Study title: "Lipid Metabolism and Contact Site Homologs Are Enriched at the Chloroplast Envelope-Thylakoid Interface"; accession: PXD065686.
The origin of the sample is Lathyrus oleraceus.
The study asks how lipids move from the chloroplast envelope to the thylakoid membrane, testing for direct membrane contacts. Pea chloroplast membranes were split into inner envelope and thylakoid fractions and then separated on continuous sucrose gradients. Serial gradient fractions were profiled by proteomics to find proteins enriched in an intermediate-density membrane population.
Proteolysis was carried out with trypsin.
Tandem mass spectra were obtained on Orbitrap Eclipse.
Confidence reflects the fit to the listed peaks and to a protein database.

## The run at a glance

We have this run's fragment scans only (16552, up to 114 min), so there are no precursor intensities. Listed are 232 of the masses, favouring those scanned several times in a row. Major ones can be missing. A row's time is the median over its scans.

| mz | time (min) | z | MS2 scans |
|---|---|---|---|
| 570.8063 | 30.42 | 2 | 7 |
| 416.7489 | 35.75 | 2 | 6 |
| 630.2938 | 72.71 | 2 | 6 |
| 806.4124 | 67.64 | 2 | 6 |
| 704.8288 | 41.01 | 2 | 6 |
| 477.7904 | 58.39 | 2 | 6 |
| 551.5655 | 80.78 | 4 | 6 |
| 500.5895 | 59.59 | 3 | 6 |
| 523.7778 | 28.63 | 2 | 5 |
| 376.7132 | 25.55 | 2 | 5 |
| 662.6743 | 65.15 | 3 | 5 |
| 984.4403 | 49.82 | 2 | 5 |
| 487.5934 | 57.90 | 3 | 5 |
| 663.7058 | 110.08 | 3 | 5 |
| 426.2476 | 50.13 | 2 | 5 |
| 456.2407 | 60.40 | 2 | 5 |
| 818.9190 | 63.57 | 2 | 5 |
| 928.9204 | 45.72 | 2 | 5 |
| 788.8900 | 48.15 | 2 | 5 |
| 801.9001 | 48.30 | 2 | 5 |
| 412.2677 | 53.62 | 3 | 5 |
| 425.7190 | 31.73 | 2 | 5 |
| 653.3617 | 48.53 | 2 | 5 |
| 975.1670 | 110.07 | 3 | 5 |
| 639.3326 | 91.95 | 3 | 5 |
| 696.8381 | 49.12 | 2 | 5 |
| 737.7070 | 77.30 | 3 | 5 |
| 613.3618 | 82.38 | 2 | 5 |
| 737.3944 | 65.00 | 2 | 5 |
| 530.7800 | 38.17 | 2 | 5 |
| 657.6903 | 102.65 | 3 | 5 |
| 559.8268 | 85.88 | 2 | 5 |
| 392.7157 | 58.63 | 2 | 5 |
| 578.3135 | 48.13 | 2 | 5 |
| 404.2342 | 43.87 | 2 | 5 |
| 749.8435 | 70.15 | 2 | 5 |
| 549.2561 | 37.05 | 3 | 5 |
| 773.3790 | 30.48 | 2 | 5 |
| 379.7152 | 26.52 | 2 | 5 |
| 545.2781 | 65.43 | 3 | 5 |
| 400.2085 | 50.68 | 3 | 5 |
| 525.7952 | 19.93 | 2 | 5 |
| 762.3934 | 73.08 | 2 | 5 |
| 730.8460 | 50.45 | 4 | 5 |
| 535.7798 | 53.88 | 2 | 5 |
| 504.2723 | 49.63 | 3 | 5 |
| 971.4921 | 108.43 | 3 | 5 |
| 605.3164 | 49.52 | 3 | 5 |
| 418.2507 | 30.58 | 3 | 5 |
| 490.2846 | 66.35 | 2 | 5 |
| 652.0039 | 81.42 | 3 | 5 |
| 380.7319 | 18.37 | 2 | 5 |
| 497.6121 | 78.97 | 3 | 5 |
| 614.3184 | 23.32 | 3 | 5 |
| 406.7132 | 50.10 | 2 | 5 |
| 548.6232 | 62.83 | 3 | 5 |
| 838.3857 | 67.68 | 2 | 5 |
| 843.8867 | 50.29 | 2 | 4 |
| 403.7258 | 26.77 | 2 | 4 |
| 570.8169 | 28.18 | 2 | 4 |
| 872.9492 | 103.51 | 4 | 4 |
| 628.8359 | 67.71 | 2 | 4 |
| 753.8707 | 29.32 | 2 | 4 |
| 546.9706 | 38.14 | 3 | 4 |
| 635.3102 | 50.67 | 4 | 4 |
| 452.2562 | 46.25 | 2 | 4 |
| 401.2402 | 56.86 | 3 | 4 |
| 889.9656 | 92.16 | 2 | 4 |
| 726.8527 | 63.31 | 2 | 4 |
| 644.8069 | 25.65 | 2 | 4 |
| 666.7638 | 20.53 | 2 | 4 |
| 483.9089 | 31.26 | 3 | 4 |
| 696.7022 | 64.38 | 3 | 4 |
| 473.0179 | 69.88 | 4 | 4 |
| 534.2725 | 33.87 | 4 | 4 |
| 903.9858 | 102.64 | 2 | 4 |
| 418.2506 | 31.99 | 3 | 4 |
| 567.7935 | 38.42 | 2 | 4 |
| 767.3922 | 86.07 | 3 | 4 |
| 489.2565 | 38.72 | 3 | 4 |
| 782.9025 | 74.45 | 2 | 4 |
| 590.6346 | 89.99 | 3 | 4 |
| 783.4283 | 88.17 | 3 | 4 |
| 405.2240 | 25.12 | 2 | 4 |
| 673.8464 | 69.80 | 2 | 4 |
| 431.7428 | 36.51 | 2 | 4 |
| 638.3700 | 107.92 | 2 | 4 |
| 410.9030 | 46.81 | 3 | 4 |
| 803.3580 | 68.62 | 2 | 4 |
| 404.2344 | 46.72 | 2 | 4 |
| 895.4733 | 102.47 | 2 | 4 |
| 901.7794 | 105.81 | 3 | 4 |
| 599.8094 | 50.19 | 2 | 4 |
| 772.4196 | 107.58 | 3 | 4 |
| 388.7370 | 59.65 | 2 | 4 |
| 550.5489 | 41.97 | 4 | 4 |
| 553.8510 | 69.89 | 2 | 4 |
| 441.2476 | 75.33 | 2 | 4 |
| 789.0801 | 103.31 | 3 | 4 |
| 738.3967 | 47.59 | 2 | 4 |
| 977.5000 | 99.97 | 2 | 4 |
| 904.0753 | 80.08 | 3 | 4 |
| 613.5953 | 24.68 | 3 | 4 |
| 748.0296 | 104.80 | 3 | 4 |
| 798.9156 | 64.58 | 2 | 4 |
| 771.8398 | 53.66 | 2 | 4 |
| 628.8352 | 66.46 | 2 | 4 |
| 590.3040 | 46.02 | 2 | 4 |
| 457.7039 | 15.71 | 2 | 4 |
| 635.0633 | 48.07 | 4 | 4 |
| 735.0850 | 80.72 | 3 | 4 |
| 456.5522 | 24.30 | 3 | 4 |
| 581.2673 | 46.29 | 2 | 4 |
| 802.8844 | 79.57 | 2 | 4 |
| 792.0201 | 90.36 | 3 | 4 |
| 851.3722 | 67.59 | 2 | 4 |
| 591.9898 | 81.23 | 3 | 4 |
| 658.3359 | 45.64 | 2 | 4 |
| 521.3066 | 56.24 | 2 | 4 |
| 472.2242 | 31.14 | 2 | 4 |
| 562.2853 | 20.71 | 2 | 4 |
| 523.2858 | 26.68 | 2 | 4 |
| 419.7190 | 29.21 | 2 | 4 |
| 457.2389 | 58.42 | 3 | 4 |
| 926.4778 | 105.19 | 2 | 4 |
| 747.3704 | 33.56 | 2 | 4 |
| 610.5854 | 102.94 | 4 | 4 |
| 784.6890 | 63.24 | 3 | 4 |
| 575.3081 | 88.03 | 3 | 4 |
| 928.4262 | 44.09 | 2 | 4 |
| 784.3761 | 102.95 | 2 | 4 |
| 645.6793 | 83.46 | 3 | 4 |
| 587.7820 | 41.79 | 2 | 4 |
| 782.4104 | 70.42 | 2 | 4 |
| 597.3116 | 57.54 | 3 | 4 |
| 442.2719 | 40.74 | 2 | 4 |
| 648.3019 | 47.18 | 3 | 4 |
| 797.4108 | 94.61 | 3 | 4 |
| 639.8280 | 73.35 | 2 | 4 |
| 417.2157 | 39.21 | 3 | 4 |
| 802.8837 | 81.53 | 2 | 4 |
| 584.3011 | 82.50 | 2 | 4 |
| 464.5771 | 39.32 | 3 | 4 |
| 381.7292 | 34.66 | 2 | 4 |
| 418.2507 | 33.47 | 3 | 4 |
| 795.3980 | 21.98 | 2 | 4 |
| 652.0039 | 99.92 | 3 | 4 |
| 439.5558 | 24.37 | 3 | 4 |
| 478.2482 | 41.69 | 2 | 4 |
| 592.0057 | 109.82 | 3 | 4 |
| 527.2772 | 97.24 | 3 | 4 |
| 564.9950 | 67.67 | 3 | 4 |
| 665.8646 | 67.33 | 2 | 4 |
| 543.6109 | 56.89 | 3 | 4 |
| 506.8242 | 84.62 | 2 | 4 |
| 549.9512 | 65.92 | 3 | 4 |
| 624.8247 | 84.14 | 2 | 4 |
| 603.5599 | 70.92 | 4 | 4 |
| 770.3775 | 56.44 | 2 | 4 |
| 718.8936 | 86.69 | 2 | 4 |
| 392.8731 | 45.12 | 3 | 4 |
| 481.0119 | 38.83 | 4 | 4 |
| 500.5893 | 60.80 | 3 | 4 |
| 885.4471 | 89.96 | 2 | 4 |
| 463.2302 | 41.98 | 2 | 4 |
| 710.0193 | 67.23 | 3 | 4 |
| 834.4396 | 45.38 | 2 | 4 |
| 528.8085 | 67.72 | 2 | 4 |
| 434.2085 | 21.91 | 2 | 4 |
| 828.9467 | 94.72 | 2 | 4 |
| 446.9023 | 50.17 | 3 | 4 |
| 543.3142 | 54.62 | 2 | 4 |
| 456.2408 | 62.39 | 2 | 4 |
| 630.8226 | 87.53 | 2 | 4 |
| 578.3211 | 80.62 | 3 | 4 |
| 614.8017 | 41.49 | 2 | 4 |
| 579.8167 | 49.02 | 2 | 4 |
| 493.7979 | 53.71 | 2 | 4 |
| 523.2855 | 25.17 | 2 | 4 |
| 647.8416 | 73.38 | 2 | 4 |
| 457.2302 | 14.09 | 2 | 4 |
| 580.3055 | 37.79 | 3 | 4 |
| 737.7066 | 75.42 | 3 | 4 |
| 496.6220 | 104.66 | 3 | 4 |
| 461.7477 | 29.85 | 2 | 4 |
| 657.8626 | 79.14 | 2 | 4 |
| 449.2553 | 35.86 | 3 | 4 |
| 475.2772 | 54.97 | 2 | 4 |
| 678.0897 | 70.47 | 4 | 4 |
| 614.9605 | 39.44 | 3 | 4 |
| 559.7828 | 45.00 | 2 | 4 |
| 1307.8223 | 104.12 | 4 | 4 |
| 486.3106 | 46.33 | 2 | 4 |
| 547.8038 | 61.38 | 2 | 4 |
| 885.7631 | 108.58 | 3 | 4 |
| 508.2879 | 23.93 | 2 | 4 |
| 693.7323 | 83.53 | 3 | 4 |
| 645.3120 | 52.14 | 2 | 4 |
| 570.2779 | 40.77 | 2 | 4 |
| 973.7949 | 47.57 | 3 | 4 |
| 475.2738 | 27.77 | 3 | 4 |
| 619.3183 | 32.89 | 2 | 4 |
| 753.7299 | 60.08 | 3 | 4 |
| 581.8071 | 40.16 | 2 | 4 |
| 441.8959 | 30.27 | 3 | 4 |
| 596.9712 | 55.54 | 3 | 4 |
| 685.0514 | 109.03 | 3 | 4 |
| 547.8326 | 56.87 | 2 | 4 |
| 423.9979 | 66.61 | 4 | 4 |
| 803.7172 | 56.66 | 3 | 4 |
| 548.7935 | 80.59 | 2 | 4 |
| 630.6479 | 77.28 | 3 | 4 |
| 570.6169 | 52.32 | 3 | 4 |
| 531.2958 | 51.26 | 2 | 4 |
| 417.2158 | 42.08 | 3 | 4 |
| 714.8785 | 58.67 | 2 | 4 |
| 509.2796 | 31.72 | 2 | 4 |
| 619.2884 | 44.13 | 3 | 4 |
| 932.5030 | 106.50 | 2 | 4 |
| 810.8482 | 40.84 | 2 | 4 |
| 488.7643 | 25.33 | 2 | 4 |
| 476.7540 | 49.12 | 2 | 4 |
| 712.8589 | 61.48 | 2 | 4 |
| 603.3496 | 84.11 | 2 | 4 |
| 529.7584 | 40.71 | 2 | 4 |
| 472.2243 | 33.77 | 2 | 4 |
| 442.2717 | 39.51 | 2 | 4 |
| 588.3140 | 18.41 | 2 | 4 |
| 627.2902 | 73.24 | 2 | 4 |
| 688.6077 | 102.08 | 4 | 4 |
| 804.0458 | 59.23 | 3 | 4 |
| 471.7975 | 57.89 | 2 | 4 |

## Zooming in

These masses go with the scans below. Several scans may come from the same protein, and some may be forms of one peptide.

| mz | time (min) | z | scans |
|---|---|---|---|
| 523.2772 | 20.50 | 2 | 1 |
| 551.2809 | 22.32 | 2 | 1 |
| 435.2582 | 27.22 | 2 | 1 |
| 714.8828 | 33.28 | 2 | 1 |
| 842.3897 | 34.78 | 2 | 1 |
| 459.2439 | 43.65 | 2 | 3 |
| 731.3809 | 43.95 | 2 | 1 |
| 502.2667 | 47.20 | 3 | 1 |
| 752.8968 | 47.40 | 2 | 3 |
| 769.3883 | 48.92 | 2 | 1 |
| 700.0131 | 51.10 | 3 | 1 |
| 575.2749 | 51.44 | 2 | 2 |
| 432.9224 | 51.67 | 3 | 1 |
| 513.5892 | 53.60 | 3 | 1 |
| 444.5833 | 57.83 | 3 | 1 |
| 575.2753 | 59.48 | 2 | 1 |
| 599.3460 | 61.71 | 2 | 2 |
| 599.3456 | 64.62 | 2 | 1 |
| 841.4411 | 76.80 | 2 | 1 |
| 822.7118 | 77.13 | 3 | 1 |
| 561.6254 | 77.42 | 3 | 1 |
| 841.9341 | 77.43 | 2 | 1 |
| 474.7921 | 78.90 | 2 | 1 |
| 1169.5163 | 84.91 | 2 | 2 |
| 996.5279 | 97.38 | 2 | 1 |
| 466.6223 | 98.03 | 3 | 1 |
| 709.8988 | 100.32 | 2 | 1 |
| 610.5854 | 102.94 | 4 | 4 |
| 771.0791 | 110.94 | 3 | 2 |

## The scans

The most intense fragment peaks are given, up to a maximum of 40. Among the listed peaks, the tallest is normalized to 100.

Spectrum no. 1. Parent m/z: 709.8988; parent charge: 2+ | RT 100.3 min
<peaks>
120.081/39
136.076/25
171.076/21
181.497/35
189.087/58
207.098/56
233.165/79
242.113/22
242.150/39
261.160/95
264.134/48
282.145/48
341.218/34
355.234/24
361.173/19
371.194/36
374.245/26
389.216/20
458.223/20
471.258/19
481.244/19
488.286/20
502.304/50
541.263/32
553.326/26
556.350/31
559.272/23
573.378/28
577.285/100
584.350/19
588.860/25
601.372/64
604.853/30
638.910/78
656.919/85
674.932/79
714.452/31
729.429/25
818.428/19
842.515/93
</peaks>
Candidate: FLLQVLGAPTTAST 99%
Labelled peaks: [(120.081, "immonium F"), (189.087, "y2-H2O"), (207.098, "y2"), (233.165, "a2"), (242.150, "internal LQ"), (261.160, "b2"), (341.218, "internal LQV"), (355.234, "internal LLQ"), (361.173, "y4-H2O"), (371.194, "internal APTT"), (374.245, "b3"), (458.223, "internal PTTAS"), (502.304, "b4"), (559.272, "y6-H2O"), (573.378, "a5"), (577.285, "y6"), (584.350, "b5-NH3"), (601.372, "b5"), (714.452, "b6"), (818.428, "y9"), (842.515, "b8")]

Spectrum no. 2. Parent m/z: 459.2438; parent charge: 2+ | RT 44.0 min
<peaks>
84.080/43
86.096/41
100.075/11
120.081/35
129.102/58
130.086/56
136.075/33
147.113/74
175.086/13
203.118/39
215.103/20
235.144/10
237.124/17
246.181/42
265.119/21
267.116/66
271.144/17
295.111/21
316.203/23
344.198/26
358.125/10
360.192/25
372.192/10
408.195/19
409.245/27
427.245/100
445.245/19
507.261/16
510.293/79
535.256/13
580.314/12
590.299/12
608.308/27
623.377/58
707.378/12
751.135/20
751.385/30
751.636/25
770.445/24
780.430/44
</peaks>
Candidate: M(+15.99)FITYVK 99%
Labelled peaks: [(84.080, "immonium K-NH3"), (86.096, "immonium L/I"), (120.081, "immonium F"), (129.102, "y1-H2O"), (130.086, "y1-NH3"), (136.075, "immonium Y"), (147.113, "y1"), (237.124, "internal TY-CO"), (246.181, "y2"), (265.119, "internal TY"), (267.116, "a2"), (295.111, "b2"), (344.198, "b3-CH4SO"), (408.195, "b3"), (409.245, "y3"), (427.245, "precursor-CH4SO++"), (445.245, "b4-CH4SO"), (510.293, "y4"), (608.308, "b5-CH4SO"), (623.377, "y5"), (707.378, "b6-CH4SO"), (770.445, "y6")]

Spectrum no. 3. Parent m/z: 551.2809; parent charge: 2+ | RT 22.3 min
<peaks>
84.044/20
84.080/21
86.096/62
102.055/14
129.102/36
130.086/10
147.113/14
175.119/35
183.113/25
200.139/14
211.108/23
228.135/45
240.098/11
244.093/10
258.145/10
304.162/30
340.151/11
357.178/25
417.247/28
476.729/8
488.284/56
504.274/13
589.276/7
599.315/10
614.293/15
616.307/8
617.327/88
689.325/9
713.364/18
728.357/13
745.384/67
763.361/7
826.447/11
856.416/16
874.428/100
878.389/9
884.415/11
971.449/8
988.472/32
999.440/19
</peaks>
Candidate: LNEQEAIER 99%
Labelled peaks: [(84.044, "immonium E-H2O"), (86.096, "immonium L/I"), (102.055, "immonium E"), (175.119, "y1"), (200.139, "a2"), (211.108, "b2-NH3"), (228.135, "b2"), (244.093, "internal NE"), (304.162, "y2"), (340.151, "b3-NH3"), (357.178, "b3"), (417.247, "y3"), (488.284, "y4"), (599.315, "y5-H2O"), (617.327, "y5"), (728.357, "y6-NH3"), (745.384, "y6"), (856.416, "y7-H2O"), (874.428, "y7"), (971.449, "y8-NH3"), (988.472, "y8")]

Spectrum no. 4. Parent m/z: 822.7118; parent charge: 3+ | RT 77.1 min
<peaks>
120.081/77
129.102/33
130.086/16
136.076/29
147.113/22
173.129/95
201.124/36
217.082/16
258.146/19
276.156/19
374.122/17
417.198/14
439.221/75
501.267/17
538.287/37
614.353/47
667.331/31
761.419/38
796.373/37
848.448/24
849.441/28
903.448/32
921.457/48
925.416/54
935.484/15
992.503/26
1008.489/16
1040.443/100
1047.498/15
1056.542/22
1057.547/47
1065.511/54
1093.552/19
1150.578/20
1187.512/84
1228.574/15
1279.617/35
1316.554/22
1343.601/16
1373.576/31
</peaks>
Candidate: KTVGDIFSSGTGEFDEEEVYEK 99%
Labelled peaks: [(120.081, "immonium F"), (129.102, "y1-H2O"), (130.086, "y1-NH3"), (136.076, "immonium Y"), (147.113, "y1"), (173.129, "internal TV-CO"), (201.124, "internal TV"), (258.146, "y2-H2O"), (276.156, "y2"), (374.122, "internal DEE"), (439.221, "y3"), (501.267, "b5"), (538.287, "y4"), (614.353, "b6"), (667.331, "y5"), (761.419, "b7"), (796.373, "y6"), (848.448, "b8"), (925.416, "y7"), (935.484, "b9"), (992.503, "b10"), (1040.443, "y8"), (1093.552, "b11"), (1150.578, "b12"), (1187.512, "y9"), (1279.617, "b13"), (1316.554, "y10"), (1373.576, "y11")]

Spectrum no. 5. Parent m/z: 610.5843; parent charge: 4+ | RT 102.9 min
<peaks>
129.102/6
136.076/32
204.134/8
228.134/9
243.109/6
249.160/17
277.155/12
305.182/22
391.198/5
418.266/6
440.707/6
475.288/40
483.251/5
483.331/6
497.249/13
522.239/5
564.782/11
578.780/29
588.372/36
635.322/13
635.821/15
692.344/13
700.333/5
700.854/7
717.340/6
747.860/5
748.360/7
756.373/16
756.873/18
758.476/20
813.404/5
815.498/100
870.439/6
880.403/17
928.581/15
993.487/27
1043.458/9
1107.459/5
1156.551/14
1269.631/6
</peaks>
Candidate: KKDDTEYIYLNQLGGILGLTGK 99%
Labelled peaks: [(129.102, "b2++"), (136.076, "immonium Y"), (204.134, "y2"), (228.134, "internal LN"), (243.109, "internal NQ"), (249.160, "internal YI-CO"), (277.155, "internal YI"), (305.182, "y3"), (391.198, "internal YLN"), (418.266, "y4"), (440.707, "b7++"), (475.288, "y5"), (497.249, "b8++"), (578.780, "b9++"), (588.372, "y6"), (635.322, "b10++"), (635.821, "b10++ isotope"), (692.344, "b11++"), (717.340, "b6"), (747.860, "b12-NH3++"), (748.360, "b12-NH3++ isotope"), (756.373, "b12++"), (756.873, "b12++ isotope"), (758.476, "y8"), (815.498, "y9"), (880.403, "b7"), (928.581, "y10"), (993.487, "b8"), (1156.551, "b9"), (1269.631, "b10")]

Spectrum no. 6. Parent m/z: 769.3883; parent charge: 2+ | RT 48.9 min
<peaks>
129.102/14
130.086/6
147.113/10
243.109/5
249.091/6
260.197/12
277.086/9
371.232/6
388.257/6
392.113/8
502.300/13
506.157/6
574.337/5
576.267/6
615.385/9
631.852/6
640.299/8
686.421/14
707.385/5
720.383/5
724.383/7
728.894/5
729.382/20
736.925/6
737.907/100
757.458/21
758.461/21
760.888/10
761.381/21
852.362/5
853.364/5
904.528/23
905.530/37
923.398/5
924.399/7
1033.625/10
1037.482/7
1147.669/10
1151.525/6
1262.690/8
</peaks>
Candidate: M(+15.99)EDNKFAALNQLK 99%
Labelled peaks: [(129.102, "y1-H2O"), (130.086, "y1-NH3"), (147.113, "y1"), (249.091, "a2"), (260.197, "y2"), (277.086, "b2"), (371.232, "y3-NH3"), (388.257, "y3"), (392.113, "b3"), (502.300, "y4"), (506.157, "b4"), (615.385, "y5"), (686.421, "y6"), (757.458, "y7"), (852.362, "b7"), (853.364, "b7 isotope"), (904.528, "y8"), (923.398, "b8")]

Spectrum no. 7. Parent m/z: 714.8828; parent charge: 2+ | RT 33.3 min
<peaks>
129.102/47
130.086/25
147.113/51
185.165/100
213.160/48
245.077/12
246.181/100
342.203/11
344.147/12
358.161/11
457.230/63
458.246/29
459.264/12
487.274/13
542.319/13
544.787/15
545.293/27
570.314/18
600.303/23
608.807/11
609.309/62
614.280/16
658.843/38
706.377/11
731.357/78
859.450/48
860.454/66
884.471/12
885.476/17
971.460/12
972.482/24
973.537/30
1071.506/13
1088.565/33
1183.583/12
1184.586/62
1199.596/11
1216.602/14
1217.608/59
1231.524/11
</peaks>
Candidate: LVEDIKGESPDVK 99%
Labelled peaks: [(129.102, "y1-H2O"), (130.086, "y1-NH3"), (147.113, "y1"), (185.165, "a2"), (213.160, "b2"), (245.077, "internal ED"), (246.181, "y2"), (342.203, "b3"), (344.147, "internal VED"), (358.161, "internal EDI"), (457.230, "b4"), (542.319, "a5"), (545.293, "y5"), (570.314, "b5"), (608.807, "y11++"), (731.357, "y7"), (859.450, "y8"), (884.471, "b8"), (1183.583, "b11"), (1216.602, "y11")]

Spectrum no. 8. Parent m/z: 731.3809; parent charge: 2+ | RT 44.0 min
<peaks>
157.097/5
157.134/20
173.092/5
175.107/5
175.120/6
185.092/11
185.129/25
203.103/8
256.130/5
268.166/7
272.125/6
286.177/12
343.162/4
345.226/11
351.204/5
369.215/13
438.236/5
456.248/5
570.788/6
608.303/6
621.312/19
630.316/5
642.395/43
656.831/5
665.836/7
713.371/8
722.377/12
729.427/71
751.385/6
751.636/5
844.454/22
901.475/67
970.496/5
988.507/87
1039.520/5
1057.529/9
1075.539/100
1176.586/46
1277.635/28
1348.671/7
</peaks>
Candidate: IATTSSGDSPSLGIR 99%
Labelled peaks: [(157.097, "internal SP-CO"), (157.134, "a2"), (173.092, "internal AT"), (175.107, "internal TT-CO"), (175.120, "y1"), (185.092, "internal SP"), (185.129, "b2"), (203.103, "internal TT"), (268.166, "b3-H2O"), (272.125, "internal SPS"), (286.177, "b3"), (345.226, "y3"), (369.215, "b4-H2O"), (456.248, "b5-H2O"), (630.316, "y13-H2O++"), (642.395, "y6"), (665.836, "y14-H2O++"), (722.377, "precursor-H2O++"), (729.427, "y7"), (844.454, "y8"), (901.475, "y9"), (970.496, "y10-H2O"), (988.507, "y10"), (1057.529, "y11-H2O"), (1075.539, "y11"), (1176.586, "y12"), (1277.635, "y13"), (1348.671, "y14")]

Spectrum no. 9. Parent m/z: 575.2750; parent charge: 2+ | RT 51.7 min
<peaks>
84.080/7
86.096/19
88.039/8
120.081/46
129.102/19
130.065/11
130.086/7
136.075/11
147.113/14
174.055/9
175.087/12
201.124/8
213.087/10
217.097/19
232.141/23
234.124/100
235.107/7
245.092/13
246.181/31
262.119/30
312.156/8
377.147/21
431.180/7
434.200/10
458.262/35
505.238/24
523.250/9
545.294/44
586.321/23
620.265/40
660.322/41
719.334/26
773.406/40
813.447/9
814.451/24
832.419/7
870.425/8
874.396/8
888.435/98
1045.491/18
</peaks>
Candidate: NFDLN(+0.98)SPDVK 99%
Labelled peaks: [(84.080, "immonium K-NH3"), (86.096, "immonium L/I"), (88.039, "immonium D"), (120.081, "immonium F"), (129.102, "y1-H2O"), (130.086, "y1-NH3"), (147.113, "y1"), (213.087, "internal PD"), (234.124, "a2"), (245.092, "b2-NH3"), (246.181, "y2"), (262.119, "b2"), (312.156, "internal PDV"), (377.147, "b3"), (431.180, "internal DLN(+0.98)S"), (458.262, "y4"), (545.294, "y5"), (660.322, "y6"), (773.406, "y7"), (870.425, "y8-H2O"), (888.435, "y8")]

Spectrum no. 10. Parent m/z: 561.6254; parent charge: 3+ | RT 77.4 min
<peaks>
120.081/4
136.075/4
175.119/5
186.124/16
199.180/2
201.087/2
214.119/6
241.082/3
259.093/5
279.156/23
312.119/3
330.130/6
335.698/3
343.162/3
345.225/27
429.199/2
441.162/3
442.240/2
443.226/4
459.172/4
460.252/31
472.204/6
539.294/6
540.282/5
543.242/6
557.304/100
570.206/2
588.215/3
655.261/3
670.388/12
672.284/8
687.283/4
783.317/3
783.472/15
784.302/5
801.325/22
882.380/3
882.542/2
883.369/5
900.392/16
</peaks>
Candidate: NVEEAEEVILPN(+0.98)GIR 99%
Labelled peaks: [(175.119, "y1"), (186.124, "a2"), (201.087, "internal EA"), (214.119, "b2"), (241.082, "internal EE-H2O"), (259.093, "internal EE"), (279.156, "y5++"), (312.119, "internal EEA-H2O"), (330.130, "internal EEA"), (335.698, "y6++"), (343.162, "b3"), (345.225, "y3"), (429.199, "internal VEEA"), (442.240, "y4-H2O"), (443.226, "y4-NH3"), (459.172, "internal EEAE"), (460.252, "y4"), (472.204, "b4"), (540.282, "y5-NH3"), (543.242, "b5"), (557.304, "y5"), (655.261, "b6-NH3"), (670.388, "y6"), (672.284, "b6"), (783.317, "b7-H2O"), (783.472, "y7"), (784.302, "b7-NH3"), (801.325, "b7"), (882.380, "b8-H2O"), (882.542, "y8"), (883.369, "b8-NH3"), (900.392, "b8")]

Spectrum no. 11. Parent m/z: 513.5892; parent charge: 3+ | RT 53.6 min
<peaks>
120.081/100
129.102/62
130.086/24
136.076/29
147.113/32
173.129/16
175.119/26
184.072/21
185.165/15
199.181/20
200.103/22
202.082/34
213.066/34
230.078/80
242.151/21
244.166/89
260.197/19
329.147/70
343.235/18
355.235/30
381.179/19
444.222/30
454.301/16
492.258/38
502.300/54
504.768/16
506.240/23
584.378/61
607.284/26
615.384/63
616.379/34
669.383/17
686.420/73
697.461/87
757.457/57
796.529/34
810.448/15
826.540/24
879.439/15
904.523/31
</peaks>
Relative to scan 6, this peptide measures about 0.98 Da heavier. Recurring here: scan 6's y1, y2, y4, y5, y6, y7 and y8.
Candidate: M(+15.99)EDN(+0.98)KFAALNQLK 90%
Labelled peaks: [(120.081, "immonium F"), (129.102, "y1-H2O"), (130.086, "y1-NH3"), (147.113, "y1"), (260.197, "y2"), (492.258, "precursor-CH4SO+++"), (502.300, "y4"), (615.384, "y5"), (686.420, "y6"), (757.457, "y7"), (904.523, "y8")]

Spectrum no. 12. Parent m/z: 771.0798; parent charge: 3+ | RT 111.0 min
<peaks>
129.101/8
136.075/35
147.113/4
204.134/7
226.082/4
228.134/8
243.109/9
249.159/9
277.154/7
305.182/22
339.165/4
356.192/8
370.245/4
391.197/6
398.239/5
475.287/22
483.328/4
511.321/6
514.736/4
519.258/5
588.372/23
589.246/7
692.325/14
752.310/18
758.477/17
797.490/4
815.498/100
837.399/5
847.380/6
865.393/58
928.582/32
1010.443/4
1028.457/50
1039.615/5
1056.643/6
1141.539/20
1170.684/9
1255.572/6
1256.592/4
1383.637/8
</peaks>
Against scan 5, the neutral mass is about 128.09 Da lighter. Recurring here: that scan's y2, y3, y5, y6, y8, y9 and y10. Shifted by that mass, divided by the ion's charge: that scan's b6 to 589.246 (b5 here), b7 to 752.310 (b6 here), b8 to 865.393 (b7 here), b9 to 1028.457 (b8 here), b9++ to 514.736 (b8++ here).
Candidate: KDDTEYIYLNQLGGILGLTGK 99%
Labelled peaks: [(129.101, "y1-H2O"), (136.075, "immonium Y"), (147.113, "y1"), (204.134, "y2"), (228.134, "internal LN"), (243.109, "internal NQ"), (249.159, "internal YI-CO"), (277.154, "internal YI"), (305.182, "y3"), (356.192, "internal LNQ"), (391.197, "internal YLN"), (475.287, "y5"), (514.736, "b8++"), (519.258, "internal YLNQ"), (588.372, "y6"), (589.246, "b5"), (692.325, "b11++"), (752.310, "b6"), (758.477, "y8"), (797.490, "y9-H2O"), (815.498, "y9"), (837.399, "a7"), (847.380, "b7-H2O"), (865.393, "b7"), (928.582, "y10"), (1010.443, "b8-H2O"), (1028.457, "b8"), (1039.615, "y11-NH3"), (1056.643, "y11"), (1141.539, "b9"), (1170.684, "y12"), (1383.637, "b11")]

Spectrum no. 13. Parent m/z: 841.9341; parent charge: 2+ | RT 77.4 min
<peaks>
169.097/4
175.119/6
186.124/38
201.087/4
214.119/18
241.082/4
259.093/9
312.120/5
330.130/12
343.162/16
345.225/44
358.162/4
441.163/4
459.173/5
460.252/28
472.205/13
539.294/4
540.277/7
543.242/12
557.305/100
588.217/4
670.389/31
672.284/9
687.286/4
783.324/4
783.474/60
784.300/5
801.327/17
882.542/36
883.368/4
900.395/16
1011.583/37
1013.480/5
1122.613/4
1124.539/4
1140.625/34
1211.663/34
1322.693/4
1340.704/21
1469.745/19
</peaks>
Same neutral mass as scan 10, at another charge and at about the same time. The peaks in common include scan 10's b8, y1, y3, y4, y5, y6, y7 and y8.
Candidate: NVEEAEEVILPN(+0.98)GIR 99%
Labelled peaks: [(175.119, "y1"), (186.124, "a2"), (201.087, "internal EA"), (214.119, "b2"), (241.082, "internal EE-H2O"), (259.093, "internal EE"), (312.120, "internal EEA-H2O"), (330.130, "internal EEA"), (343.162, "b3"), (345.225, "y3"), (358.162, "internal VEE"), (459.173, "internal EEAE"), (460.252, "y4"), (472.205, "b4"), (540.277, "y5-NH3"), (543.242, "b5"), (557.305, "y5"), (670.389, "y6"), (672.284, "b6"), (783.474, "y7"), (784.300, "b7-NH3"), (801.327, "b7"), (882.542, "y8"), (883.368, "b8-NH3"), (900.395, "b8"), (1011.583, "y9"), (1013.480, "b9"), (1122.613, "y10-H2O"), (1140.625, "y10"), (1211.663, "y11"), (1322.693, "y12-H2O"), (1340.704, "y12"), (1469.745, "y13")]

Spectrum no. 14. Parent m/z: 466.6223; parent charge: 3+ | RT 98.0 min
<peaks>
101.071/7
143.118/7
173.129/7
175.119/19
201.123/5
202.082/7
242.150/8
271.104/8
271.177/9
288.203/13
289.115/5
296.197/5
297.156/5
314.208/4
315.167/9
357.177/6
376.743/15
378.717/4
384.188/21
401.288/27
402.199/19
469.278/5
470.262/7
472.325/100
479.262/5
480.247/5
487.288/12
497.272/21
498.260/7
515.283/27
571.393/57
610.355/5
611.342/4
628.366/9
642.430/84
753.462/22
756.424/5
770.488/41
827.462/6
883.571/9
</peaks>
Candidate: LSNSLIQAVALLR 99%
Labelled peaks: [(101.071, "immonium Q"), (173.129, "a2"), (175.119, "y1"), (201.123, "b2"), (202.082, "internal SN"), (242.150, "internal IQ"), (271.104, "internal SNS-H2O"), (271.177, "y2-NH3"), (288.203, "y2"), (289.115, "internal SNS"), (296.197, "internal SLI-H2O"), (297.156, "b3-H2O"), (314.208, "internal SLI"), (315.167, "b3"), (384.188, "b4-H2O"), (401.288, "y3"), (402.199, "b4"), (472.325, "y4"), (487.288, "a5"), (497.272, "b5-H2O"), (498.260, "b5-NH3"), (515.283, "b5"), (571.393, "y5"), (610.355, "b6-H2O"), (611.342, "b6-NH3"), (628.366, "b6"), (642.430, "y6"), (753.462, "y7-NH3"), (756.424, "b7"), (770.488, "y7"), (827.462, "b8"), (883.571, "y8")]

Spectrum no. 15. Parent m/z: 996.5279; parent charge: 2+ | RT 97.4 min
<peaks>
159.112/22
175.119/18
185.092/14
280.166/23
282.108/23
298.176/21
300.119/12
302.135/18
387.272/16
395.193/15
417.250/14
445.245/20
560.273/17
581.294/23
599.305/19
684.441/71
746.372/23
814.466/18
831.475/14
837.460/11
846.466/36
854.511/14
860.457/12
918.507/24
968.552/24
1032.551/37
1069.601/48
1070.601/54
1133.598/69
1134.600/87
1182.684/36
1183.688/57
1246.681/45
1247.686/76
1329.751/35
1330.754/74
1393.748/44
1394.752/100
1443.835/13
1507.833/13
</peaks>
Candidate: SVDPSLFLTNSM(+15.99)PSLLVR 99%
Labelled peaks: [(159.112, "a2"), (175.119, "y1"), (280.166, "internal PSL-H2O"), (282.108, "internal DPS-H2O"), (298.176, "internal PSL"), (300.119, "internal DPS"), (302.135, "b3"), (387.272, "y3"), (445.245, "internal PSLF"), (581.294, "b6-H2O"), (599.305, "b6"), (684.441, "y6"), (746.372, "b7"), (831.475, "y7"), (854.511, "y8-CH4SO"), (918.507, "y8"), (968.552, "y9-CH4SO"), (1032.551, "y9"), (1069.601, "y10-CH4SO"), (1070.601, "y10-CH4SO isotope"), (1133.598, "y10"), (1134.600, "y10 isotope"), (1182.684, "y11-CH4SO"), (1246.681, "y11"), (1329.751, "y12-CH4SO"), (1393.748, "y12")]

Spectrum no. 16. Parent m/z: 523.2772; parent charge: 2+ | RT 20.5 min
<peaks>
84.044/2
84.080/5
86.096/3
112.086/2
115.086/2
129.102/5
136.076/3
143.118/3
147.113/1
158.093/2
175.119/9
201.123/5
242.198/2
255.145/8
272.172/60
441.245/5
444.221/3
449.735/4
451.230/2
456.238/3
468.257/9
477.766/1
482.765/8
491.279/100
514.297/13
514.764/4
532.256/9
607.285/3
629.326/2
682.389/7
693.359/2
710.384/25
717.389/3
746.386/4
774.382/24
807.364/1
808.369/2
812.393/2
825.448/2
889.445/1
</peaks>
Candidate: RLM(+15.99)DLEPR 99%
Labelled peaks: [(84.044, "immonium E-H2O"), (86.096, "immonium L/I"), (112.086, "immonium R-NH3"), (158.093, "y1-NH3"), (175.119, "y1"), (242.198, "a2"), (255.145, "y2-NH3"), (272.172, "y2"), (468.257, "b4-CH4SO"), (491.279, "precursor-CH4SO++"), (514.297, "y4"), (514.764, "precursor-NH3++"), (532.256, "b4"), (629.326, "y5"), (710.384, "b6-CH4SO"), (746.386, "a6"), (774.382, "b6"), (825.448, "y7-CH4SO"), (889.445, "y7")]

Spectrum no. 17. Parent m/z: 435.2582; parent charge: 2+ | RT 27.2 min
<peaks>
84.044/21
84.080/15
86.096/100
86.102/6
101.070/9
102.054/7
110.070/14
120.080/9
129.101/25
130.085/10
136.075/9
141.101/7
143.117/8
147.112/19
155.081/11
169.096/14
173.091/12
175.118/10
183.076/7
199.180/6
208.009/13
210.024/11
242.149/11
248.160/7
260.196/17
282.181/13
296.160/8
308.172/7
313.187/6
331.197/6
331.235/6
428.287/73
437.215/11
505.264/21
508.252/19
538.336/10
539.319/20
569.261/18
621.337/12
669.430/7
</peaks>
Candidate: EALQPALK 99%
Labelled peaks: [(84.044, "immonium E-H2O"), (84.080, "immonium K-NH3"), (86.096, "immonium L/I"), (101.070, "immonium Q"), (102.054, "a1"), (129.101, "y1-H2O"), (130.085, "y1-NH3"), (141.101, "internal PA-CO"), (147.112, "y1"), (169.096, "internal PA"), (173.091, "a2"), (183.076, "b2-H2O"), (242.149, "internal LQ"), (260.196, "y2"), (282.181, "internal PAL"), (296.160, "b3-H2O"), (313.187, "internal ALQ"), (331.235, "y3"), (428.287, "y4"), (539.319, "y5-NH3"), (669.430, "y6")]

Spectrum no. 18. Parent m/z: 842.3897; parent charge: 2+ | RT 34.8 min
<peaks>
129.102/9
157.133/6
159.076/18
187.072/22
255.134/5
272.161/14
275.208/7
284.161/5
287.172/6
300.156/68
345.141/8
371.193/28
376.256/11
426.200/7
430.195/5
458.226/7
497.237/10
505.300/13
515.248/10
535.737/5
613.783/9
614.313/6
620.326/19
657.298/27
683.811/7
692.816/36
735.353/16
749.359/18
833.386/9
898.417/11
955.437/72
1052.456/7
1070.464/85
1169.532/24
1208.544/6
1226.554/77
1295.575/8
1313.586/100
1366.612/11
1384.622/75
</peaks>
Candidate: DAIASGVDGYDDETKK 99%
Labelled peaks: [(129.102, "y1-H2O"), (159.076, "a2"), (187.072, "b2"), (272.161, "a3"), (275.208, "y2"), (300.156, "b3"), (371.193, "b4"), (376.256, "y3"), (458.226, "b5"), (497.237, "b6-H2O"), (505.300, "y4"), (515.248, "b6"), (535.737, "y9++"), (613.783, "y11++"), (614.313, "b7"), (620.326, "y5"), (657.298, "y12++"), (683.811, "y13-H2O++"), (692.816, "y13++"), (735.353, "y6"), (749.359, "y14++"), (833.386, "precursor-H2O++"), (898.417, "y7"), (955.437, "y8"), (1052.456, "y9-H2O"), (1070.464, "y9"), (1169.532, "y10"), (1208.544, "y11-H2O"), (1226.554, "y11"), (1295.575, "y12-H2O"), (1313.586, "y12"), (1366.612, "y13-H2O"), (1384.622, "y13")]

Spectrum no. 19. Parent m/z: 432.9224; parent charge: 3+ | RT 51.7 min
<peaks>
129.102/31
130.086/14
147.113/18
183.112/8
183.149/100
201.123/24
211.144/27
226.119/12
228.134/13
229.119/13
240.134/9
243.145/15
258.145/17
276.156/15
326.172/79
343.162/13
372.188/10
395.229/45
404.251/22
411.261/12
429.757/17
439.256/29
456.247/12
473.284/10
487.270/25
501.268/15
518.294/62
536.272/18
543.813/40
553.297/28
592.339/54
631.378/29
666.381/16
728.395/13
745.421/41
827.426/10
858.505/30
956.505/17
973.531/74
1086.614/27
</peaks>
Candidate: IPLDLNINKEK 99%
Labelled peaks: [(129.102, "y1-H2O"), (130.086, "y1-NH3"), (147.113, "y1"), (183.149, "a2"), (201.123, "internal LD-CO"), (211.144, "b2"), (228.134, "internal LN"), (229.119, "internal LD"), (243.145, "internal NK"), (258.145, "y2-H2O"), (276.156, "y2"), (326.172, "internal PLD"), (343.162, "internal DLN"), (372.188, "internal NKE"), (395.229, "y10+++"), (404.251, "y3"), (411.261, "a4"), (429.757, "y7++"), (439.256, "b4"), (456.247, "internal LDLN"), (487.270, "y8++"), (501.268, "y4-NH3"), (518.294, "y4"), (543.813, "y9++"), (553.297, "internal PLDLN"), (592.339, "y10++"), (631.378, "y5"), (666.381, "b6"), (728.395, "y6-NH3"), (745.421, "y6"), (858.505, "y7"), (956.505, "y8-NH3"), (973.531, "y8"), (1086.614, "y9")]

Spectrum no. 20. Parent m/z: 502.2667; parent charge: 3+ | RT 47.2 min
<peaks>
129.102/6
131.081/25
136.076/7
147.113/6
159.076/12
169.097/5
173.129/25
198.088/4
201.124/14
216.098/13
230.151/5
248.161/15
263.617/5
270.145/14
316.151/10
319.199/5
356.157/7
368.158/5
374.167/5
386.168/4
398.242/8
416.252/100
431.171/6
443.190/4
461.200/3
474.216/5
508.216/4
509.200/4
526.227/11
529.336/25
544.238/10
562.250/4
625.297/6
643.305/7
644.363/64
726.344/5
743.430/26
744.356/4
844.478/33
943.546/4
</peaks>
Candidate: SASQSTVTVDIPATK 99%
Labelled peaks: [(129.102, "y1-H2O"), (131.081, "a2"), (147.113, "y1"), (159.076, "b2"), (169.097, "internal PA"), (173.129, "internal TV-CO"), (198.088, "internal SQ-H2O"), (201.124, "internal TV"), (216.098, "internal SQ"), (230.151, "y2-H2O"), (248.161, "y2"), (270.145, "internal PAT"), (316.151, "internal TVD"), (319.199, "y3"), (356.157, "b4-H2O"), (374.167, "b4"), (398.242, "y4-H2O"), (416.252, "y4"), (443.190, "b5-H2O"), (461.200, "b5"), (529.336, "y5"), (544.238, "b6-H2O"), (562.250, "b6"), (643.305, "b7-H2O"), (644.363, "y6"), (743.430, "y7"), (744.356, "b8-H2O"), (844.478, "y8"), (943.546, "y9")]

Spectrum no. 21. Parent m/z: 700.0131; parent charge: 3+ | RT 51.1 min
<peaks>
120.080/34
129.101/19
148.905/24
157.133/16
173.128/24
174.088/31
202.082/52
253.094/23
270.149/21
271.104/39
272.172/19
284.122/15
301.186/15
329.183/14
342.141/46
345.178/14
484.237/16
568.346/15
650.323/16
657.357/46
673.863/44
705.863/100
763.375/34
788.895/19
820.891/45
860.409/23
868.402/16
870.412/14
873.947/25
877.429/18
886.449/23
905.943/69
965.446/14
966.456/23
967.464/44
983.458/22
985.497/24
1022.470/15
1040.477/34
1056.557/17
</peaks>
Candidate: SSLGLDDPDAAAVHM(+15.99)EIGRK 90%
Labelled peaks: [(129.101, "y1-H2O"), (270.149, "b3-H2O"), (284.122, "internal PDA"), (345.178, "b4"), (673.863, "y13-CH4SO++"), (705.863, "y13++"), (763.375, "y14++"), (788.895, "y15-CH4SO++"), (820.891, "y15++"), (873.947, "y17-CH4SO++"), (877.429, "y16++"), (886.449, "y7"), (905.943, "y17++"), (967.464, "b19-H2O++"), (1056.557, "y9")]

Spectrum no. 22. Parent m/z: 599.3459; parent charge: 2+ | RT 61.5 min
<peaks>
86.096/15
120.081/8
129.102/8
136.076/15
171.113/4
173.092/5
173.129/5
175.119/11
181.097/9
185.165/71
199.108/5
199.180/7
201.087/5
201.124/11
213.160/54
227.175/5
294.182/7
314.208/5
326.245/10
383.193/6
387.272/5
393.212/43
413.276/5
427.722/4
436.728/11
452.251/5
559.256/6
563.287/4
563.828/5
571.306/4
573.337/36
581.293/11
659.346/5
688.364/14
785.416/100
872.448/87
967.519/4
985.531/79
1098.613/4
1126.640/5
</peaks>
Candidate: VLLSPDGEVLR 50% / VLLSPDGEVIR 50%
These differ only by I and L, which have the same mass.
Labelled peaks, assuming the first: [(86.096, "immonium L/I"), (173.129, "internal LS-CO"), (175.119, "y1"), (185.165, "a2"), (199.180, "internal LL-CO"), (201.124, "internal LS"), (213.160, "b2"), (227.175, "internal LL"), (314.208, "internal LLS"), (326.245, "b3"), (387.272, "y3"), (393.212, "y7++"), (413.276, "b4"), (427.722, "y8-H2O++"), (436.728, "y8++"), (573.337, "y5"), (688.364, "y6"), (785.416, "y7"), (872.448, "y8"), (967.519, "y9-H2O"), (985.531, "y9"), (1098.613, "y10")]

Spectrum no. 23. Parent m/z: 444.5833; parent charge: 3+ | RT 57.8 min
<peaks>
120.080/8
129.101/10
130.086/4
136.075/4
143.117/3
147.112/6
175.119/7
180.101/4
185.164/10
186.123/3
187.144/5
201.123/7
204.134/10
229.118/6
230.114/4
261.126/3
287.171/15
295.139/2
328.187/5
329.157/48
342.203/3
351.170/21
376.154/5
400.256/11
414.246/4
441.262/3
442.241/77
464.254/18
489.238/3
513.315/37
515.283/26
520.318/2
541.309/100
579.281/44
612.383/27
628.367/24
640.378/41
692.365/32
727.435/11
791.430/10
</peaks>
Candidate: RGDLVVIDIM(+15.99)GK 99%
Labelled peaks: [(129.101, "y1-H2O"), (130.086, "y1-NH3"), (147.112, "y1"), (186.123, "y2-H2O"), (201.123, "internal DL-CO"), (204.134, "y2"), (229.118, "internal DL"), (261.126, "internal IM(+15.99)"), (287.171, "y3-CH4SO"), (328.187, "internal DLV"), (329.157, "b3"), (342.203, "internal IDI"), (351.170, "y3"), (376.154, "internal DIM(+15.99)"), (400.256, "y4-CH4SO"), (414.246, "a4"), (442.241, "b4"), (464.254, "y4"), (489.238, "internal IDIM(+15.99)"), (513.315, "a5"), (515.283, "y5-CH4SO"), (541.309, "b5"), (579.281, "y5"), (612.383, "a6"), (628.367, "y6-CH4SO"), (640.378, "b6"), (692.365, "y6"), (727.435, "y7-CH4SO"), (791.430, "y7")]

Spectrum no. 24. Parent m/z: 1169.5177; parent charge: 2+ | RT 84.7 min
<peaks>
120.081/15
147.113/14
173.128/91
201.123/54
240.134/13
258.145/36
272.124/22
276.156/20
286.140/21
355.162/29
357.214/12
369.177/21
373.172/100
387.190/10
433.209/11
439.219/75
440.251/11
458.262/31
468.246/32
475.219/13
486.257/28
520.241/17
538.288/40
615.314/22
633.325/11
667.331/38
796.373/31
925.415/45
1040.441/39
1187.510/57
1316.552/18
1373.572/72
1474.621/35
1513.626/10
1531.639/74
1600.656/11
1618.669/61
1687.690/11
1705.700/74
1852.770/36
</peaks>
Against scan 4, the neutral mass is about 128.09 Da lighter. Recurring here: scan 4's y4, y5, y6, y7, y8, y9, y10 and y11. Moved by the same mass: scan 4's b5 to 373.172 (b4 here), b6 to 486.257 (b5 here), b7 to 633.325 (b6 here).
Candidate: TVGDIFSSGTGEFDEEEVYEK 99%
Labelled peaks: [(120.081, "immonium F"), (147.113, "y1"), (173.128, "a2"), (201.123, "b2"), (240.134, "b3-H2O"), (258.145, "b3"), (272.124, "internal VGD"), (276.156, "y2"), (286.140, "internal GDI"), (355.162, "b4-H2O"), (373.172, "b4"), (433.209, "internal GDIF"), (439.219, "y3"), (458.262, "a5"), (468.246, "b5-H2O"), (486.257, "b5"), (538.288, "y4"), (615.314, "b6-H2O"), (633.325, "b6"), (667.331, "y5"), (796.373, "y6"), (925.415, "y7"), (1040.441, "y8"), (1187.510, "y9"), (1316.552, "y10"), (1373.572, "y11"), (1474.621, "y12"), (1513.626, "y13-H2O"), (1531.639, "y13"), (1600.656, "y14-H2O"), (1618.669, "y14"), (1687.690, "y15-H2O"), (1705.700, "y15"), (1852.770, "y16")]

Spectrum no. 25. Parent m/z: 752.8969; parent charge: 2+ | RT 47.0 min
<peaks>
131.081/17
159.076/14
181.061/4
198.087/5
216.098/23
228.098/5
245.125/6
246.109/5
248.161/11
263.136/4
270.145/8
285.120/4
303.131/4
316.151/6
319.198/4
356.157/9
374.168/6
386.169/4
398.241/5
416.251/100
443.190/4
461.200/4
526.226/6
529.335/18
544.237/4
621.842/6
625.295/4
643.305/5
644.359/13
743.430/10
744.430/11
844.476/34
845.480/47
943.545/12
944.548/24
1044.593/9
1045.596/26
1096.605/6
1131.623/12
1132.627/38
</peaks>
The same neutral mass as scan 20, at another charge and at about the same time. Shared peaks include scan 20's y2, y3, y4, y5, y6, y7, y8 and y9.
Candidate: SASQSTVTVDIPATK 99%
Labelled peaks: [(131.081, "a2"), (159.076, "b2"), (198.087, "internal SQ-H2O"), (216.098, "internal SQ"), (228.098, "b3-H2O"), (246.109, "b3"), (248.161, "y2"), (270.145, "internal PAT"), (285.120, "internal SQS-H2O"), (303.131, "internal SQS"), (316.151, "internal TVD"), (319.198, "y3"), (356.157, "b4-H2O"), (374.168, "b4"), (398.241, "y4-H2O"), (416.251, "y4"), (443.190, "b5-H2O"), (461.200, "b5"), (529.335, "y5"), (544.237, "b6-H2O"), (643.305, "b7-H2O"), (644.359, "y6"), (743.430, "y7"), (844.476, "y8"), (943.545, "y9"), (1044.593, "y10"), (1131.623, "y11")]

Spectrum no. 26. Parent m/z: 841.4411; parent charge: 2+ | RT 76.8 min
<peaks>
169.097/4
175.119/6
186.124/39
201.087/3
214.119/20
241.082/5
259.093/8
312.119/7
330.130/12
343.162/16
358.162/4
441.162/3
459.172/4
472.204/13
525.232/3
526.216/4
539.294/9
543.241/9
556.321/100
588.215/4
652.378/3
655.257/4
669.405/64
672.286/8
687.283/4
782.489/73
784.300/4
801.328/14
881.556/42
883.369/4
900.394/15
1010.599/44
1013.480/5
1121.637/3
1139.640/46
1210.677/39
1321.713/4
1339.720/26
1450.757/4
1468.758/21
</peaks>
Compared with scan 13, this peptide measures about 0.99 Da lighter. Shared peaks include that scan's b3, b4, b5, b6, b7, b8, b9 and y1. Shifted by that mass: scan 13's y5 to 556.321, y6 to 669.405, y7 to 782.489, y8 to 881.556, y9 to 1010.599.
Candidate: NVEEAEEVILPNGIR 99%
Labelled peaks: [(175.119, "y1"), (186.124, "a2"), (201.087, "internal EA"), (214.119, "b2"), (241.082, "internal EE-H2O"), (259.093, "internal EE"), (312.119, "internal EEA-H2O"), (330.130, "internal EEA"), (343.162, "b3"), (358.162, "internal VEE"), (459.172, "internal EEAE"), (472.204, "b4"), (525.232, "b5-H2O"), (526.216, "b5-NH3"), (539.294, "y5-NH3"), (543.241, "b5"), (556.321, "y5"), (652.378, "y6-NH3"), (655.257, "b6-NH3"), (669.405, "y6"), (672.286, "b6"), (782.489, "y7"), (784.300, "b7-NH3"), (801.328, "b7"), (881.556, "y8"), (883.369, "b8-NH3"), (900.394, "b8"), (1010.599, "y9"), (1013.480, "b9"), (1121.637, "y10-H2O"), (1139.640, "y10"), (1210.677, "y11"), (1321.713, "y12-H2O"), (1339.720, "y12"), (1450.757, "y13-H2O"), (1468.758, "y13")]

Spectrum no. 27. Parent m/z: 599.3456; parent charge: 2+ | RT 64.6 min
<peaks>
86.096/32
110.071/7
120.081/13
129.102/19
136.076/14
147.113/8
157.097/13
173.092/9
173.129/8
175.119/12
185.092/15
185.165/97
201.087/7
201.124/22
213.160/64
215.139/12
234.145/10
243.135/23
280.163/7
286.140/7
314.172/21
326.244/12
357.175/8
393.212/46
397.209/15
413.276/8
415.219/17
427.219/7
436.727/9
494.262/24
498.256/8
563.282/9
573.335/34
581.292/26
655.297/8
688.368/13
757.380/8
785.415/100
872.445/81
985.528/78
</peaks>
Candidate: VLLSPDGEVLR 50% / VLLSPDGEVIR 50%
These differ only by I and L, which have the same mass.
Labelled peaks, assuming the first: [(86.096, "immonium L/I"), (157.097, "internal SP-CO"), (173.129, "internal LS-CO"), (175.119, "y1"), (185.092, "internal SP"), (185.165, "a2"), (201.124, "internal LS"), (213.160, "b2"), (286.140, "internal GEV"), (326.244, "b3"), (393.212, "y7++"), (413.276, "b4"), (436.727, "y8++"), (573.335, "y5"), (688.368, "y6"), (785.415, "y7"), (872.445, "y8"), (985.528, "y9")]

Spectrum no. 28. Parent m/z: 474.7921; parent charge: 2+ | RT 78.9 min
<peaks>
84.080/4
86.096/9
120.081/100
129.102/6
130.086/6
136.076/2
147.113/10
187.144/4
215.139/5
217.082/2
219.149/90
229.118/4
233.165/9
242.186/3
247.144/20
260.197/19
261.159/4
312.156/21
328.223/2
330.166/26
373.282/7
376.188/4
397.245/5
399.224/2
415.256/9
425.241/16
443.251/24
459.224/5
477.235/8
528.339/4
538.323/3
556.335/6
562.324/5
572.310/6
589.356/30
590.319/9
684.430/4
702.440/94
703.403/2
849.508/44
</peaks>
Candidate: VFLDTLIK 99%
Labelled peaks: [(84.080, "immonium K-NH3"), (86.096, "immonium L/I"), (120.081, "immonium F"), (129.102, "y1-H2O"), (130.086, "y1-NH3"), (147.113, "y1"), (187.144, "internal TL-CO"), (215.139, "internal TL"), (217.082, "internal DT"), (219.149, "a2"), (229.118, "internal LD"), (233.165, "internal FL-CO"), (242.186, "y2-H2O"), (247.144, "b2"), (260.197, "y2"), (261.159, "internal FL"), (312.156, "internal LDT-H2O"), (328.223, "internal TLI"), (330.166, "internal LDT"), (373.282, "y3"), (376.188, "internal FLD"), (443.251, "internal LDTL"), (477.235, "internal FLDT"), (589.356, "y5"), (684.430, "y6-H2O"), (702.440, "y6"), (849.508, "y7")]

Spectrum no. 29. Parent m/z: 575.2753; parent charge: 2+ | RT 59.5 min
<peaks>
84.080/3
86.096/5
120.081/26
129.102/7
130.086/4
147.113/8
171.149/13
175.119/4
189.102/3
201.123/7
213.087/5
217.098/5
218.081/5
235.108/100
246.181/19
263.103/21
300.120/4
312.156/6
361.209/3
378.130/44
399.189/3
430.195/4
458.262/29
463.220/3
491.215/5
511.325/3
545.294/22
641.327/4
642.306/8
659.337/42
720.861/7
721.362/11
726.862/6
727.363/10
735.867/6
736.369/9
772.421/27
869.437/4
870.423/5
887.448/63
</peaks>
The same precursor as scan 9, but 8 min later. A modification may sit on another residue here, which would move the fragments between the two sites. The peaks in common include that scan's y1, y2, y4 and y5.
Candidate: N(+0.98)FDLNSPDVK 98%
Labelled peaks: [(84.080, "immonium K-NH3"), (86.096, "immonium L/I"), (120.081, "immonium F"), (129.102, "y1-H2O"), (130.086, "y1-NH3"), (147.113, "y1"), (213.087, "internal PD"), (235.108, "a2"), (246.181, "y2"), (263.103, "b2"), (300.120, "internal SPD"), (312.156, "internal PDV"), (361.209, "y3"), (378.130, "b3"), (399.189, "internal SPDV"), (430.195, "internal DLNS"), (458.262, "y4"), (463.220, "a4"), (491.215, "b4"), (545.294, "y5"), (641.327, "y6-H2O"), (642.306, "y6-NH3"), (659.337, "y6"), (772.421, "y7"), (869.437, "y8-H2O"), (870.423, "y8-NH3"), (887.448, "y8")]

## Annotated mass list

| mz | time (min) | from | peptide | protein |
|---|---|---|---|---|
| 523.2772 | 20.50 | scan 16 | RLM(+15.99)DLEPR | Magnesium transporter (A0A9D4X523) |
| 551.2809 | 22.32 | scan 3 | LNEQEAIER | a variant or close relative of Protein ACTIVITY OF BC1 COMPLEX KINASE 3 (A0A9D4Y2G7) |
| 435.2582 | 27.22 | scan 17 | EALQPALK | a variant or close relative of Protein ACTIVITY OF BC1 COMPLEX KINASE 3 (A0A9D4Y2G7) |
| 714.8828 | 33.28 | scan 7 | LVEDIKGESPDVK | TIC110 |
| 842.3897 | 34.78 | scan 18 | DAIASGVDGYDDETKK | TIC110 |
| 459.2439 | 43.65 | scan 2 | M(+15.99)FITYVK | TIC110 |
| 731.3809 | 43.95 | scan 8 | IATTSSGDSPSLGIR | Magnesium transporter (A0A9D4X523) |
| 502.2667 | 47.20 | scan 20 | SASQSTVTVDIPATK | TIC40 |
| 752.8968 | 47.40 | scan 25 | SASQSTVTVDIPATK | TIC40 |
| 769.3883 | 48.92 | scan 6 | M(+15.99)EDNKFAALNQLK | TIC110 |
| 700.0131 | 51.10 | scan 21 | SSLGLDDPDAAAVHM(+15.99)EIGRK | TIC110 |
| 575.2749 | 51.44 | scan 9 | NFDLN(+0.98)SPDVK | TIC40 |
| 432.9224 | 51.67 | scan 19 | IPLDLNINKEK | TIC110 |
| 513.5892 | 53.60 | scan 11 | M(+15.99)EDN(+0.98)KFAALNQLK | TIC110 |
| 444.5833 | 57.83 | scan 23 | RGDLVVIDIM(+15.99)GK | peptidylprolyl isomerase (A0A9D4ZTX9) |
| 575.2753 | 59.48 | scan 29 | N(+0.98)FDLNSPDVK | TIC40 |
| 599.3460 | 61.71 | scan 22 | VLLSPDGEVLR (I or L uncertain) | Protein ACTIVITY OF BC1 COMPLEX KINASE 3 (A0A9D4Y2G7) |
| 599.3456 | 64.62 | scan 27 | VLLSPDGEVLR (I or L uncertain) | Protein ACTIVITY OF BC1 COMPLEX KINASE 3 (A0A9D4Y2G7) |
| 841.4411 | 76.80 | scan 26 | NVEEAEEVILPNGIR | peptidylprolyl isomerase (A0A9D4ZTX9) |
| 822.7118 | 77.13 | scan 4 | KTVGDIFSSGTGEFDEEEVYEK | TIC110 |
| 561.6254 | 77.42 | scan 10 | NVEEAEEVILPN(+0.98)GIR | peptidylprolyl isomerase (A0A9D4ZTX9) |
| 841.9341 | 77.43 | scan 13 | NVEEAEEVILPN(+0.98)GIR | peptidylprolyl isomerase (A0A9D4ZTX9) |
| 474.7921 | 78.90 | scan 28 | VFLDTLIK | DUF1995 domain-containing protein (A0A9D5A7L0) |
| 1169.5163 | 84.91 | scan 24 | TVGDIFSSGTGEFDEEEVYEK | TIC110 |
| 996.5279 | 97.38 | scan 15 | SVDPSLFLTNSM(+15.99)PSLLVR | Magnesium transporter (A0A9D4X523) |
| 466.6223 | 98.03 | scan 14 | LSNSLIQAVALLR | TIC110 |
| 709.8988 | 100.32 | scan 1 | FLLQVLGAPTTAST | a variant or close relative of Protein ACTIVITY OF BC1 COMPLEX KINASE 3 (A0A9D4Y2G7) |
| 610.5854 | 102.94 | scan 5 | KKDDTEYIYLNQLGGILGLTGK | TIC110 |
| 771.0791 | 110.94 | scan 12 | KDDTEYIYLNQLGGILGLTGK | TIC110 |

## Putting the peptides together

- Scans 1, 3, 17, 22 and 27: 4 peptides of Protein ACTIVITY OF BC1 COMPLEX KINASE 3 (KIW84_034991, A0A9D4Y2G7) or of its close relatives.
- Scans 2, 4, 5, 6, 7, 11, 12, 14, 18, 19, 21 and 24: 11 peptides of Protein TIC110, chloroplastic (TIC110, O24303). These scans cover residues 202-221, 421-433, 553-568, 595-601, 630-642, 728-749, 853-885 and 898-910 of its 996 residues.
- Scans 8, 15 and 16: 3 peptides of Magnesium transporter (KIW84_057140, A0A9D4X523). These scans cover residues 106-120, 158-175 and 248-255 of its 453 residues.
- Scans 9, 20, 25 and 29: 2 peptides of Protein TIC 40, chloroplastic (TIC40, Q8GT66). These scans cover residues 185-199 and 354-363 of its 436 residues.
- Scans 10, 13, 23 and 26: 2 peptides of peptidylprolyl isomerase (KIW84_070097, A0A9D4ZTX9). These scans cover residues 125-139 and 153-164 of its 256 residues.